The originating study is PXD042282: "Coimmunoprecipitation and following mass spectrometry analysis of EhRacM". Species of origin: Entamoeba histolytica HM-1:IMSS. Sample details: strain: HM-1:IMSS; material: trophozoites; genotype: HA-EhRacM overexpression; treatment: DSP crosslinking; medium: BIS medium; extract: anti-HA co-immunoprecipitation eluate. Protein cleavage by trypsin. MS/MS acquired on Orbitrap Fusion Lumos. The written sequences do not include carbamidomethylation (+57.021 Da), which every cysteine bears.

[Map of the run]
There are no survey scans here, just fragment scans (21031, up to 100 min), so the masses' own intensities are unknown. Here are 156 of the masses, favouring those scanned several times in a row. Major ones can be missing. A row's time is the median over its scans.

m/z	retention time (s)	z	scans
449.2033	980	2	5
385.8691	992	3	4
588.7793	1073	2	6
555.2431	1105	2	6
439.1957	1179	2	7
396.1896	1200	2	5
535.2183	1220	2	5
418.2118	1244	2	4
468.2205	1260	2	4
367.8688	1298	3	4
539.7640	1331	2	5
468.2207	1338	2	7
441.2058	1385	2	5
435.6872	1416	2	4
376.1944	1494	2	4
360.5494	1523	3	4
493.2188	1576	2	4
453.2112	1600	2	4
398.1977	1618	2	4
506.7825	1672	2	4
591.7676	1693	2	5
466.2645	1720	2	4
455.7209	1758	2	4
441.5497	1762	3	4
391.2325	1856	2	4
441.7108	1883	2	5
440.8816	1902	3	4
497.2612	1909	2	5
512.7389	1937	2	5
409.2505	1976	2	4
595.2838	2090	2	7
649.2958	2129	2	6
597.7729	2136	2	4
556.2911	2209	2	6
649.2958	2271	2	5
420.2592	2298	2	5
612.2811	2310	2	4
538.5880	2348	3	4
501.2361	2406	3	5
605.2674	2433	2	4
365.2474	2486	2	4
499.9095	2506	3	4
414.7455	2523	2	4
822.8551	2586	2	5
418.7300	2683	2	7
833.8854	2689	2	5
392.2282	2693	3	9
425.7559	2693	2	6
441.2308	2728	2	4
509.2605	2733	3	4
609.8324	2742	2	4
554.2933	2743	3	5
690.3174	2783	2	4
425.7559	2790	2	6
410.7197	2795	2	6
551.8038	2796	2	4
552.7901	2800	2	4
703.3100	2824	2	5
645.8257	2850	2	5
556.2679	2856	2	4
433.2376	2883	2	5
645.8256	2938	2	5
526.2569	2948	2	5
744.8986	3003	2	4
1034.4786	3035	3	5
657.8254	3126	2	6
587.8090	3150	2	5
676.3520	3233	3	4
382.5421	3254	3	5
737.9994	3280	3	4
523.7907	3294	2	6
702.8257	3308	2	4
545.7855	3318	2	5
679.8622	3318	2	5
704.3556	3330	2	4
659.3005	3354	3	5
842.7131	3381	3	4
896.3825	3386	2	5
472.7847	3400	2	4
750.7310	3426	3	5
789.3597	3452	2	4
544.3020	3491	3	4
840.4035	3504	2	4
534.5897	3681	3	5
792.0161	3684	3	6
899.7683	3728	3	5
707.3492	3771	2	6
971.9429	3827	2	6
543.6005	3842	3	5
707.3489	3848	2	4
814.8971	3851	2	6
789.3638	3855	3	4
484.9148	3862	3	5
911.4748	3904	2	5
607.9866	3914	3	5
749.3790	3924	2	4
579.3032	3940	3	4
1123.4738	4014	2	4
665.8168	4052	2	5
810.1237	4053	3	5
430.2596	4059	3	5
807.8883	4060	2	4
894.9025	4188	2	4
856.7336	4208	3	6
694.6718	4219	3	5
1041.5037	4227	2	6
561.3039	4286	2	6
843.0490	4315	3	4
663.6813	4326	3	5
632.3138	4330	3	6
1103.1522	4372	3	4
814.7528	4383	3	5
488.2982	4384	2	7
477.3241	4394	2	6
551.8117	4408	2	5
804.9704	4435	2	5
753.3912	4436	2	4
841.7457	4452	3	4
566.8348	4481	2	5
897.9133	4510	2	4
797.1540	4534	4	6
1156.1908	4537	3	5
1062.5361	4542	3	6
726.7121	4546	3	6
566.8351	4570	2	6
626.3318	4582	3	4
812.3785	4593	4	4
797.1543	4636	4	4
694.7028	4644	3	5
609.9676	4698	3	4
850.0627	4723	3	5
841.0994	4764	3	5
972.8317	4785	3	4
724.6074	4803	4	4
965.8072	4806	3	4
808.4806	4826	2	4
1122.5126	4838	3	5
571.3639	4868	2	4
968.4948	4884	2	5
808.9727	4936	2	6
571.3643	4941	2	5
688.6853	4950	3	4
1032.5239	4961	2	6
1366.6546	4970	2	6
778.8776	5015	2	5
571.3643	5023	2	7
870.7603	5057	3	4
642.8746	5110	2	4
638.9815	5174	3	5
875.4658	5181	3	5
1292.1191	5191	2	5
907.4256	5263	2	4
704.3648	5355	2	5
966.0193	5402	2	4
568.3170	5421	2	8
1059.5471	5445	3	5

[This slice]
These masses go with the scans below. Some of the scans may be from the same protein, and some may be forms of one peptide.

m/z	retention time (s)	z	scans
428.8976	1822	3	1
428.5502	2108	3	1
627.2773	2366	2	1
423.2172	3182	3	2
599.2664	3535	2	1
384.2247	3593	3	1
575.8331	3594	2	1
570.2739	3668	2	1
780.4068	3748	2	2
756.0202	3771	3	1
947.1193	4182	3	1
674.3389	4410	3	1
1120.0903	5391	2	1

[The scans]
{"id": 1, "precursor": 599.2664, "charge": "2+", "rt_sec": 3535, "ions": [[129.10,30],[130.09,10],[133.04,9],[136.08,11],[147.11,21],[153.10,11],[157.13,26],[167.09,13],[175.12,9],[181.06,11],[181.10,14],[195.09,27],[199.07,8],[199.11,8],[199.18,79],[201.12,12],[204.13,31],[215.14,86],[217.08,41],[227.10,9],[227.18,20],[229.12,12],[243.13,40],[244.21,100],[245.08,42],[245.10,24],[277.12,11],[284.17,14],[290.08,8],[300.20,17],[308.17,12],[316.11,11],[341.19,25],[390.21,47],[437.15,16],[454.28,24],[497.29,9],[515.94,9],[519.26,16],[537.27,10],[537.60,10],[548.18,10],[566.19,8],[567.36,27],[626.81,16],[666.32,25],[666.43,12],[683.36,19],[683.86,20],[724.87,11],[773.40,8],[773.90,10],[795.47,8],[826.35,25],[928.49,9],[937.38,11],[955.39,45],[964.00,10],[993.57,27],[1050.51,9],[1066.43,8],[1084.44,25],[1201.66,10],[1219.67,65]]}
Leading candidate: LEECFEWGK
Confidence: 99%
Protein: Type A flavoprotein, putative (EHI_159860, C4LX61)
Annotation:
129.10 y1-H2O
130.09 y1-NH3
133.04 C(cam) immonium
147.11 y1
204.13 y2
215.14 a2
243.13 b2
390.21 y3
437.15 internal-ECF
519.26 y4
566.19 internal-EECF
666.32 y5
826.35 y6
937.38 y7-H2O
955.39 y7
1066.43 y8-H2O
1084.44 y8
Probably co-isolated: LLDEANNTLGHPEPTEVLIGHK (4+, m/z 600.07): b2 227.18, y2 284.17, y3 341.19, y4 454.28, y5 567.36, y6 666.43, y7 795.47, y9 993.57, y11 1219.67

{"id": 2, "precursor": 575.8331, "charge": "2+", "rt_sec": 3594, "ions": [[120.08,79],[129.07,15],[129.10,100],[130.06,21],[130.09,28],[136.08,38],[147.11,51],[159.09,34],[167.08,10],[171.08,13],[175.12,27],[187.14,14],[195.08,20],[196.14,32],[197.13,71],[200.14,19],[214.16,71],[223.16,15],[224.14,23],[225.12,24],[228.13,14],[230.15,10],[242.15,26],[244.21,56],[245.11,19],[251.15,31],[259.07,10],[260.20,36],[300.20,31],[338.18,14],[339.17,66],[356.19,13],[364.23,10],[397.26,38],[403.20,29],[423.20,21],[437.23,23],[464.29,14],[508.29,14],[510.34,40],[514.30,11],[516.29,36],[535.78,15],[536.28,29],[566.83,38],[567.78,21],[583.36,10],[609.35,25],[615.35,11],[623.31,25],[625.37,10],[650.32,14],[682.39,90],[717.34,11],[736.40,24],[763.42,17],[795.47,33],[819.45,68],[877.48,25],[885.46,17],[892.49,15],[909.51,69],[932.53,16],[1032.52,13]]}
Leading candidate: QLNLGDIHLK
Confidence: 99%
Protein: Type A flavoprotein, putative (EHI_159860, C4LX61)
Annotation:
129.10 y1-H2O
130.09 y1-NH3
147.11 y1
200.14 internal-LN-CO
214.16 a2
223.16 internal-IH-CO
224.14 b2-H2O
225.12 b2-NH3
228.13 internal-LN
242.15 b2
251.15 internal-IH
260.20 y2
338.18 b3-H2O
339.17 b3-NH3
356.19 b3
364.23 internal-IHL
397.26 y3
423.20 internal-GDIH
437.23 b8-H2O 2+
508.29 b5-H2O
510.34 y4
566.83 parent-H2O 2+
623.31 b6-H2O
625.37 y5
682.39 y6
736.40 b7-H2O
795.47 y7
892.49 y8-NH3
909.51 y8

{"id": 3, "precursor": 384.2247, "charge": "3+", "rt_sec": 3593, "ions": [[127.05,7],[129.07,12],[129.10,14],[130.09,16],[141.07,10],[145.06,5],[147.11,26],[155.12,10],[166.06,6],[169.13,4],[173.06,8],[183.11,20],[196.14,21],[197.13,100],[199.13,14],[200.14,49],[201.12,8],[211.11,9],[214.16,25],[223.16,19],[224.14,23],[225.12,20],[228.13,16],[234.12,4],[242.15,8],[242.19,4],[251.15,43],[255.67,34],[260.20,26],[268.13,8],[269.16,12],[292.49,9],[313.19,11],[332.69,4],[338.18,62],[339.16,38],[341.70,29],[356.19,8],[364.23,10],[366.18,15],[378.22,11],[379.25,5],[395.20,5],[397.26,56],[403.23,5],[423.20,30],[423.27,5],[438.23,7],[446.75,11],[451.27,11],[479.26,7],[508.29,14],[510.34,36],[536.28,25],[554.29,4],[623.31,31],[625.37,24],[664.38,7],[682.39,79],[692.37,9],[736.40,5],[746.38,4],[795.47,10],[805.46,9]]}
The same neutral mass as scan 2, at another charge and at about the same time. Shared peaks include scan 2's b3, y1, y2, y3, y4, y5, y6 and y7.
Leading candidate: QLNLGDIHLK
Confidence: 99%
Protein: Type A flavoprotein, putative (EHI_159860, C4LX61)
Annotation:
129.10 y1-H2O
130.09 y1-NH3
145.06 internal-GD-CO
147.11 y1
173.06 internal-GD
199.13 y3 2+
200.14 internal-LN-CO
214.16 a2
223.16 internal-IH-CO
224.14 b2-H2O
225.12 b2-NH3
228.13 internal-LN
242.15 b2
242.19 y2-H2O
251.15 internal-IH
255.67 y4 2+
260.20 y2
313.19 y5 2+
332.69 y6-H2O 2+
338.18 b3-H2O
339.16 b3-NH3
341.70 y6 2+
356.19 b3
364.23 internal-IHL
366.18 internal-DIH
378.22 parent-H2O 3+
379.25 y3-H2O
397.26 y3
423.20 internal-GDIH
446.75 y8-NH3 2+
451.27 b4-H2O
479.26 internal-DIHL
508.29 b5-H2O
510.34 y4
623.31 b6-H2O
625.37 y5
664.38 y6-H2O
682.39 y6
736.40 b7-H2O
795.47 y7

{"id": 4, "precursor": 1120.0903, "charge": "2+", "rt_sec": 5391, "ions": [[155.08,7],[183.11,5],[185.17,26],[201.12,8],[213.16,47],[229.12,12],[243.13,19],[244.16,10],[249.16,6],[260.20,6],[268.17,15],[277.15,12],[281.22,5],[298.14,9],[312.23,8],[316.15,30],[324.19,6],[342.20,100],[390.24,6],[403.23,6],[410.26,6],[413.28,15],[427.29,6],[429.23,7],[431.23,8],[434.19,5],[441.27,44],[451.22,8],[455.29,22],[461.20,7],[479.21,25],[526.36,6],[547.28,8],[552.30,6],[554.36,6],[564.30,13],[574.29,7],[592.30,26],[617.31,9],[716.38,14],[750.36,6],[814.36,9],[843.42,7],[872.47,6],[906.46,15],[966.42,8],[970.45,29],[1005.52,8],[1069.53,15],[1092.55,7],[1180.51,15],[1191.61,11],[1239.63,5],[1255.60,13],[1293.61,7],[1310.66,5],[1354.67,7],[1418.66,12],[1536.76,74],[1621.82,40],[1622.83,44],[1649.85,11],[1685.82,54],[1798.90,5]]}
Leading candidate: VLEVLPGLYWVGVM[Oxidation]DYELK
Confidence: 99%
Protein: Type A flavoprotein, putative (EHI_159860, C4LX61)
Annotation:
185.17 a2
213.16 b2
260.20 y2
268.17 internal-LPG
324.19 b3-H2O
342.20 b3
413.28 a4
431.23 internal-PGLY
441.27 b4
455.29 internal-LEVL
526.36 a5
552.30 y4
554.36 b5
617.31 internal-PGLYW
716.38 internal-PGLYWV
750.36 y6-CH4SO
814.36 y6
843.42 y14 2+
906.46 y8-CH4SO
970.45 y8
1005.52 y9-CH4SO
1069.53 y9
1191.61 y10-CH4SO
1255.60 y10
1354.67 y11-CH4SO
1418.66 y11
1621.82 y14-CH4SO
1622.83 y14-CH4SO M+1
1685.82 y14
1798.90 y15

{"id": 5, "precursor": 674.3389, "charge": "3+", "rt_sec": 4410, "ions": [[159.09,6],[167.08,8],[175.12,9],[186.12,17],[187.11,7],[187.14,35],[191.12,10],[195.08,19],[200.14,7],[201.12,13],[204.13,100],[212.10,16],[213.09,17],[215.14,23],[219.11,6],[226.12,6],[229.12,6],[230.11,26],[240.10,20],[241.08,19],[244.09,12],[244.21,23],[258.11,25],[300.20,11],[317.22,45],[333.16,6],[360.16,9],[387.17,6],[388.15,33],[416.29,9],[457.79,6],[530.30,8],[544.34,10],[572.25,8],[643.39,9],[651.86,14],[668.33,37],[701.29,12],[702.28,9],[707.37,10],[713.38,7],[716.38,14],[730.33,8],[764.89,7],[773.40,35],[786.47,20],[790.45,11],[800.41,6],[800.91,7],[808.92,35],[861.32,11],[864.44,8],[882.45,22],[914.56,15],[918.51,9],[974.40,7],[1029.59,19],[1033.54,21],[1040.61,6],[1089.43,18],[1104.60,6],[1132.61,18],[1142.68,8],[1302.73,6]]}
Leading candidate: QEFANECLDKIEQVIGK
Confidence: 99%
Protein: Type A flavoprotein, putative (EHI_159860, C4LX61)
Annotation:
186.12 y2-H2O
187.11 y2-NH3
191.12 internal-FA-CO
201.12 internal-LD-CO
204.13 y2
219.11 internal-FA
229.12 internal-LD
230.11 a2
240.10 b2-H2O
241.08 b2-NH3
244.09 internal-NE
258.11 b2
317.22 y3
333.16 internal-FAN
387.17 b3-H2O
388.15 b3-NH3
416.29 y4
457.79 y8 2+
544.34 y5
572.25 b5-H2O
651.86 y11 2+
668.33 parent-H2O 3+
701.29 b6-H2O
702.28 b6-NH3
707.37 y12-H2O 2+
716.38 y12 2+
730.33 b12-H2O 2+
764.89 y13-NH3 2+
773.40 y13 2+
786.47 y7
800.41 y14-NH3 2+
800.91 y14-NH3 2+ M+1
808.92 y14 2+
861.32 b7-H2O
882.45 y15 2+
914.56 y8
974.40 b8-H2O
1029.59 y9
1089.43 b9-H2O
1142.68 y10

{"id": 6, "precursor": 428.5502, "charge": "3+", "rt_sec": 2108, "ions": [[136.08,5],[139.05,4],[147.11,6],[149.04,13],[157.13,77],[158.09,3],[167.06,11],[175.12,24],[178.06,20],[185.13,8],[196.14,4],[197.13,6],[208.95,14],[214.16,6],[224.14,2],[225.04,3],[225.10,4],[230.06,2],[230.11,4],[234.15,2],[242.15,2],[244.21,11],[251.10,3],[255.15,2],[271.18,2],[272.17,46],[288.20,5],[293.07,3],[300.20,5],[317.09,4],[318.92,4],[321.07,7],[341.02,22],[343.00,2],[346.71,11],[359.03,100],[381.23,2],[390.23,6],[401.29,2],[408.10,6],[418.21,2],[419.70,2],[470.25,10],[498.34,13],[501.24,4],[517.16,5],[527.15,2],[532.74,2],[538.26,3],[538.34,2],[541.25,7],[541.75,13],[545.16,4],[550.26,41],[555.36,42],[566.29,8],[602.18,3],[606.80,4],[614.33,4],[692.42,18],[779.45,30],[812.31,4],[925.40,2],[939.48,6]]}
Leading candidate: AICCSHGPIIR
Confidence: 99%
Protein: Type A flavoprotein, putative (EHI_159860, C4LX61)
Annotation:
157.13 a2
158.09 y1-NH3
175.12 y1
185.13 b2
225.10 internal-SH
271.18 y2-NH3
288.20 y2
293.07 internal-CC-CO
321.07 internal-CC
346.71 y6 2+
381.23 y7-H2O 2+
390.23 y7 2+
401.29 y3
408.10 internal-CCS
470.25 y8 2+
498.34 y4
538.34 y5-NH3
541.25 y9-H2O 2+
541.75 y9-NH3 2+
545.16 internal-CCSH
550.26 y9 2+
555.36 y5
606.80 y10 2+
692.42 y6
779.45 y7
939.48 y8

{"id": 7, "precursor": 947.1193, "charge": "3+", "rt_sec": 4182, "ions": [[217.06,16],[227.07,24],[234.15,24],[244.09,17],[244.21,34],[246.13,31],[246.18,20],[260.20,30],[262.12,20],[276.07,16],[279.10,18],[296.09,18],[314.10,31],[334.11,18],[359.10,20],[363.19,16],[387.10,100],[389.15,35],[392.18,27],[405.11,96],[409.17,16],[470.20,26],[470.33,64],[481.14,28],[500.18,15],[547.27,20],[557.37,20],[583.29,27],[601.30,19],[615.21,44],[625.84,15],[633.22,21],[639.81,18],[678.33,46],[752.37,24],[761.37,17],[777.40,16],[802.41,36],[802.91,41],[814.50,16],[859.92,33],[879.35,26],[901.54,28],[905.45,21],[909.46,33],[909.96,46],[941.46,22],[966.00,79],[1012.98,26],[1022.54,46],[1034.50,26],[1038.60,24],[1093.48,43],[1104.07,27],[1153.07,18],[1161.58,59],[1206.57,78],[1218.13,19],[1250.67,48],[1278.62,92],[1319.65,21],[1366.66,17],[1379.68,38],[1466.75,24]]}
Leading candidate: EDCIDYIIVDHSEPDHSGSLSPILK
Confidence: 99%
Protein: Type A flavoprotein, putative (EHI_159860, C4LX61)
Annotation:
227.07 b2-H2O
260.20 y2
276.07 internal-DC
279.10 internal-DY
387.10 b3-H2O
389.15 internal-DCI
392.18 internal-IDY
405.11 b3
470.33 y4
500.18 b4-H2O
557.37 y5
615.21 b5-H2O
625.84 y12 2+
633.22 b5
802.41 y15 2+
802.91 y15 2+ M+1
814.50 y8
859.92 y16 2+
901.54 y9
909.46 y17 2+
909.96 y17 2+ M+1
966.00 y18 2+
1022.54 y19 2+
1038.60 y10
1104.07 y20 2+
1153.07 y21-NH3 2+
1161.58 y21 2+
1218.13 y22 2+
1250.67 y12
1466.75 y14

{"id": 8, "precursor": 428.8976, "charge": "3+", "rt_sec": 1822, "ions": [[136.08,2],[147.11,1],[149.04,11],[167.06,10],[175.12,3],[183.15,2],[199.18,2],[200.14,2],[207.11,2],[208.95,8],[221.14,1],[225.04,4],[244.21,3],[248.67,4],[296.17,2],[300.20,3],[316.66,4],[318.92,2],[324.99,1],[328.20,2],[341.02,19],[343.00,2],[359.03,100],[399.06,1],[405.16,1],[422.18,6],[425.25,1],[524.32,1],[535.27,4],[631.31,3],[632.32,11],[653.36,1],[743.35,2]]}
Leading candidate: AKQPVEPLSCR
Confidence: 99%
Protein: Type A flavoprotein, putative (EHI_159860, C4LX61)
Annotation:
175.12 y1
200.14 b2
300.20 a3
316.66 y5 2+
328.20 b3
405.16 y3-NH3
422.18 y3
425.25 b4
524.32 b5
535.27 y4
632.32 y5
653.36 b6
743.35 y6-H2O

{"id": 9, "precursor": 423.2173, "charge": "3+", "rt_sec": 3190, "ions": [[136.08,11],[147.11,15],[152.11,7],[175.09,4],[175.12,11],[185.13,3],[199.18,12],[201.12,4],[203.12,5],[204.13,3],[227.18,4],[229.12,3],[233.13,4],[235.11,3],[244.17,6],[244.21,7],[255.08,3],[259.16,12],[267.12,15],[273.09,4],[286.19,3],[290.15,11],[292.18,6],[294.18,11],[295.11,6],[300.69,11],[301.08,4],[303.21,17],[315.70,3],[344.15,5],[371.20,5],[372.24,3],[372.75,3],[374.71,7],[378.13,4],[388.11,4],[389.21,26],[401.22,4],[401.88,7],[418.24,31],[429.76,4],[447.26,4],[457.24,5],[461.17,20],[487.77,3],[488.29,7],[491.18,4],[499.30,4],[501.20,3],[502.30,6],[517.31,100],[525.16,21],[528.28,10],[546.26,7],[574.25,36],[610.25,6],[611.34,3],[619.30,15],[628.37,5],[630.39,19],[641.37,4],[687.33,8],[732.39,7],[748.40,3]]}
Leading candidate: M[Oxidation]FDDLIVDRK
Confidence: 99%
Protein: Type A flavoprotein, putative (EHI_159860, C4LX61)
Annotation:
147.11 y1
152.11 y2 2+
199.18 internal-LI-CO
201.12 internal-DL-CO
227.18 internal-LI
229.12 internal-DL
259.16 y4 2+
267.12 a2
286.19 y2-NH3
295.11 b2
303.21 y2
315.70 y5 2+
344.15 internal-DDL
371.20 internal-VDR
372.24 y6 2+
378.13 internal-FDD
401.22 y3-NH3
401.88 parent-CH4SO 3+
418.24 y3
429.76 y7 2+
461.17 b4-CH4SO
499.30 y4-H2O
517.31 y4
525.16 b4
574.25 b5-CH4SO
630.39 y5
687.33 b6-CH4SO

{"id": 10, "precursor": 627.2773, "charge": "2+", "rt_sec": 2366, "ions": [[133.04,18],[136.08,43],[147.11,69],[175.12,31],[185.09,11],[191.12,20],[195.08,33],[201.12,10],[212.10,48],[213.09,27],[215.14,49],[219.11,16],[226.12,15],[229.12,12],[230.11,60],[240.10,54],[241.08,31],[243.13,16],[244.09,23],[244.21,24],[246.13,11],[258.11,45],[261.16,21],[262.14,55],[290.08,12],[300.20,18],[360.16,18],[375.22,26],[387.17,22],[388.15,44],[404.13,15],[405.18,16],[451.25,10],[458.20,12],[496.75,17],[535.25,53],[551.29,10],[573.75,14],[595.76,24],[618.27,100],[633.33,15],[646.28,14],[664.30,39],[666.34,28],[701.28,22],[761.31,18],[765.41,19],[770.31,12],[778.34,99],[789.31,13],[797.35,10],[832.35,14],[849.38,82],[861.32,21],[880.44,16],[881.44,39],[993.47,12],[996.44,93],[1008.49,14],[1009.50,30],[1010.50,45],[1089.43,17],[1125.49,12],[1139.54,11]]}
Against scan 5, the neutral mass is about 767.45 Da lighter. Shared peaks include that scan's b2. Shifted by that mass: scan 5's y8 to 147.11 (y1 here), y9 to 262.14 (y2 here), y10 to 375.22 (y3 here).
Leading candidate: QEFANECLDK
Confidence: 99%
Protein: Type A flavoprotein, putative (EHI_159860, C4LX61)
Annotation:
133.04 C(cam) immonium
147.11 y1
191.12 internal-FA-CO
201.12 internal-LD-CO
219.11 internal-FA
229.12 internal-LD
230.11 a2
240.10 b2-H2O
241.08 b2-NH3
244.09 internal-NE
258.11 b2
262.14 y2
290.08 internal-EC
375.22 y3
387.17 b3-H2O
388.15 b3-NH3
404.13 internal-NEC
405.18 b3
458.20 b4-H2O
535.25 y4
618.27 parent-H2O 2+
646.28 y5-H2O
664.30 y5
701.28 b6-H2O
761.31 y6-NH3
778.34 y6
832.35 y7-NH3
849.38 y7
861.32 b7-H2O
996.44 y8
1089.43 b9-H2O
1125.49 y9

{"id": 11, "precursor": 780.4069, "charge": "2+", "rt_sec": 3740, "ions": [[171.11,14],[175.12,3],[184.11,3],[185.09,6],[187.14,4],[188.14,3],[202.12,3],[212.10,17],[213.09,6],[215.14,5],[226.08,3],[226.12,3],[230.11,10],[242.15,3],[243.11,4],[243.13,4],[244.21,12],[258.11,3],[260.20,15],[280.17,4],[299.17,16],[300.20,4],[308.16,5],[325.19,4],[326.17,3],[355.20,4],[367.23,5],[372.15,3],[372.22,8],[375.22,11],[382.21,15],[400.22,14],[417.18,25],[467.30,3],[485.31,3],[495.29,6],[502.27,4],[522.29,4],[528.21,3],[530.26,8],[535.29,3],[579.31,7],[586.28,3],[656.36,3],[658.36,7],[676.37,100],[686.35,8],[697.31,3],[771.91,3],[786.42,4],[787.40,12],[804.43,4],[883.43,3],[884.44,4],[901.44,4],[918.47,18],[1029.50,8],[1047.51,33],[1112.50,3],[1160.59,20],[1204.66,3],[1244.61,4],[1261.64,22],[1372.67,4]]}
Leading candidate: GIQTLENQPGFDLK
Confidence: 99%
Protein: Type A flavoprotein, putative (EHI_159860, C4LX61)
Annotation:
171.11 b2
187.14 internal-TL-CO
202.12 internal-QT-CO
212.10 internal-QT-H2O
215.14 internal-TL
226.12 internal-QP
230.11 internal-QT
242.15 internal-IQ
243.11 internal-NQ
243.13 internal-LE
260.20 y2
299.17 b3
372.15 internal-ENQ
372.22 a4
375.22 y3
382.21 b4-H2O
400.22 b4
417.18 internal-PGFD
495.29 b5-H2O
522.29 y4
530.26 internal-PGFDL
579.31 y5
658.36 y6-H2O
676.37 y6
686.35 y12-H2O 2+
786.42 y7-H2O
787.40 y7-NH3
804.43 y7
884.44 b8
901.44 y8-NH3
918.47 y8
1029.50 y9-H2O
1047.51 y9
1160.59 y10
1244.61 y11-NH3
1261.64 y11
1372.67 y12-NH3

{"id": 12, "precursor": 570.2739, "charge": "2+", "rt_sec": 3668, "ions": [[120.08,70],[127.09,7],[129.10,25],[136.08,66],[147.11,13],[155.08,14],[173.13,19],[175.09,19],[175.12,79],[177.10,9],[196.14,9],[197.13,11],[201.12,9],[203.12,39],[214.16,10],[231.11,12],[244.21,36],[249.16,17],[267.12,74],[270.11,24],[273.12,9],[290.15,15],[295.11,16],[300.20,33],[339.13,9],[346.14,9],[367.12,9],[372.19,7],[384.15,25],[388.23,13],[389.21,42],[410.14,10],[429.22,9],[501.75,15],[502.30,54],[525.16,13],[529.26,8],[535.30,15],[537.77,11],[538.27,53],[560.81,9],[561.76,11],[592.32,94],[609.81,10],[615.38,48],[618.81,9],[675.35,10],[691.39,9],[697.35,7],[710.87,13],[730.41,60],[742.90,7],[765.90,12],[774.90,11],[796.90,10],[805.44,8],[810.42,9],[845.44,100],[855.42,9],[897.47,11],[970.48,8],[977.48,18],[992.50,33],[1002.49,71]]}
Relative to scan 9, the neutral mass is about 128.10 Da lighter. The peaks in common include scan 9's b2 and b4. Shifted by that mass: that scan's y2 to 175.12 (y1 here), y3 to 290.15 (y2 here), y4 to 389.21 (y3 here), y5 to 502.30 (y4 here).
Leading candidate: M[Oxidation]FDDLIVDR
Confidence: 99%
Protein: Type A flavoprotein, putative (EHI_159860, C4LX61)
Annotation:
120.08 F immonium
175.12 y1
231.11 b2-CH4SO
267.12 a2
273.12 y2-NH3
290.15 y2
295.11 b2
346.14 b3-CH4SO
372.19 y3-NH3
389.21 y3
410.14 b3
502.30 y4
525.16 b4
538.27 parent-CH4SO 2+
561.76 parent-NH3 2+
615.38 y5
730.41 y6
845.44 y7
992.50 y8

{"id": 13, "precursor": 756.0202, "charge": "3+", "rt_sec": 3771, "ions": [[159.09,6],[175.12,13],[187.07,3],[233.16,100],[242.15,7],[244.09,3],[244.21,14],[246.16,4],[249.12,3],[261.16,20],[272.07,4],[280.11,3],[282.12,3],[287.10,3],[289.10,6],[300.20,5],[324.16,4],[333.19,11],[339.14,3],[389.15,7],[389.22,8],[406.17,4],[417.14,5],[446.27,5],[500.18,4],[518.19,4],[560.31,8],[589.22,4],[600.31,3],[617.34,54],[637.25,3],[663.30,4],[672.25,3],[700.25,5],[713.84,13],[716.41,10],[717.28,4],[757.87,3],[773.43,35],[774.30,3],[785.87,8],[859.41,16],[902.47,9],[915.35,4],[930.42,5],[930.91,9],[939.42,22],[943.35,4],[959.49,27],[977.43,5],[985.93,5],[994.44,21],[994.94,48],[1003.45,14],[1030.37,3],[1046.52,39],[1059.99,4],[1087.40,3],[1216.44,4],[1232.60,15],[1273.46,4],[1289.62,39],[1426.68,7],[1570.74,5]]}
Leading candidate: FIQCFGSHGWSGEGVGNLSAR
Confidence: 99%
Protein: Type A flavoprotein, putative (EHI_159860, C4LX61)
Annotation:
159.09 W immonium
175.12 y1
187.07 internal-GE
233.16 a2
242.15 internal-IQ
244.09 internal-GEG
246.16 y2
261.16 b2
282.12 internal-GSH
289.10 internal-QC
333.19 y3
339.14 internal-GSHG
389.22 b3
446.27 y4
560.31 y5
600.31 y6-NH3
617.34 y6
713.84 y14 2+
716.41 y7
773.43 y8
785.87 y16 2+
859.41 y17 2+
902.47 y9
930.42 y18-H2O 2+
930.91 y18-NH3 2+
939.42 y18 2+
959.49 y10
977.43 b8
994.44 y19-H2O 2+
994.94 y19-NH3 2+
1003.45 y19 2+
1046.52 y11
1059.99 y20 2+
1232.60 y12
1289.62 y13
1426.68 y14
1570.74 y16

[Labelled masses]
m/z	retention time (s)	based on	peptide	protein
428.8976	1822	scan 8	AKQPVEPLSCR	Type A flavoprotein, putative (C4LX61)
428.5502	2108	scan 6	AICCSHGPIIR	Type A flavoprotein, putative (C4LX61)
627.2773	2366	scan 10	QEFANECLDK	Type A flavoprotein, putative (C4LX61)
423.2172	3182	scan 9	M[Oxidation]FDDLIVDRK	Type A flavoprotein, putative (C4LX61)
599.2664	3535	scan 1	LEECFEWGK	Type A flavoprotein, putative (C4LX61)
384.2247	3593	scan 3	QLNLGDIHLK	Type A flavoprotein, putative (C4LX61)
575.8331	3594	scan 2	QLNLGDIHLK	Type A flavoprotein, putative (C4LX61)
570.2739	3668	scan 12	M[Oxidation]FDDLIVDR	Type A flavoprotein, putative (C4LX61)
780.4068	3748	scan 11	GIQTLENQPGFDLK	Type A flavoprotein, putative (C4LX61)
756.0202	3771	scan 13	FIQCFGSHGWSGEGVGNLSAR	Type A flavoprotein, putative (C4LX61)
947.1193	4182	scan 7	EDCIDYIIVDHSEPDHSGSLSPILK	Type A flavoprotein, putative (C4LX61)
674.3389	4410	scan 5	QEFANECLDKIEQVIGK	Type A flavoprotein, putative (C4LX61)
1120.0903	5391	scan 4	VLEVLPGLYWVGVM[Oxidation]DYELK	Type A flavoprotein, putative (C4LX61)

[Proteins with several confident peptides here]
- Scans 1, 2, 3, 4, 5, 6, 7, 8, 9, 10, 11, 12 and 13: 12 peptides of Type A flavoprotein, putative (EHI_159860, C4LX61). These scans cover residues 5-23, 56-97, 134-143, 181-190, 215-228, 232-242, 348-368, 374-384 and 392-400 of its 413 residues.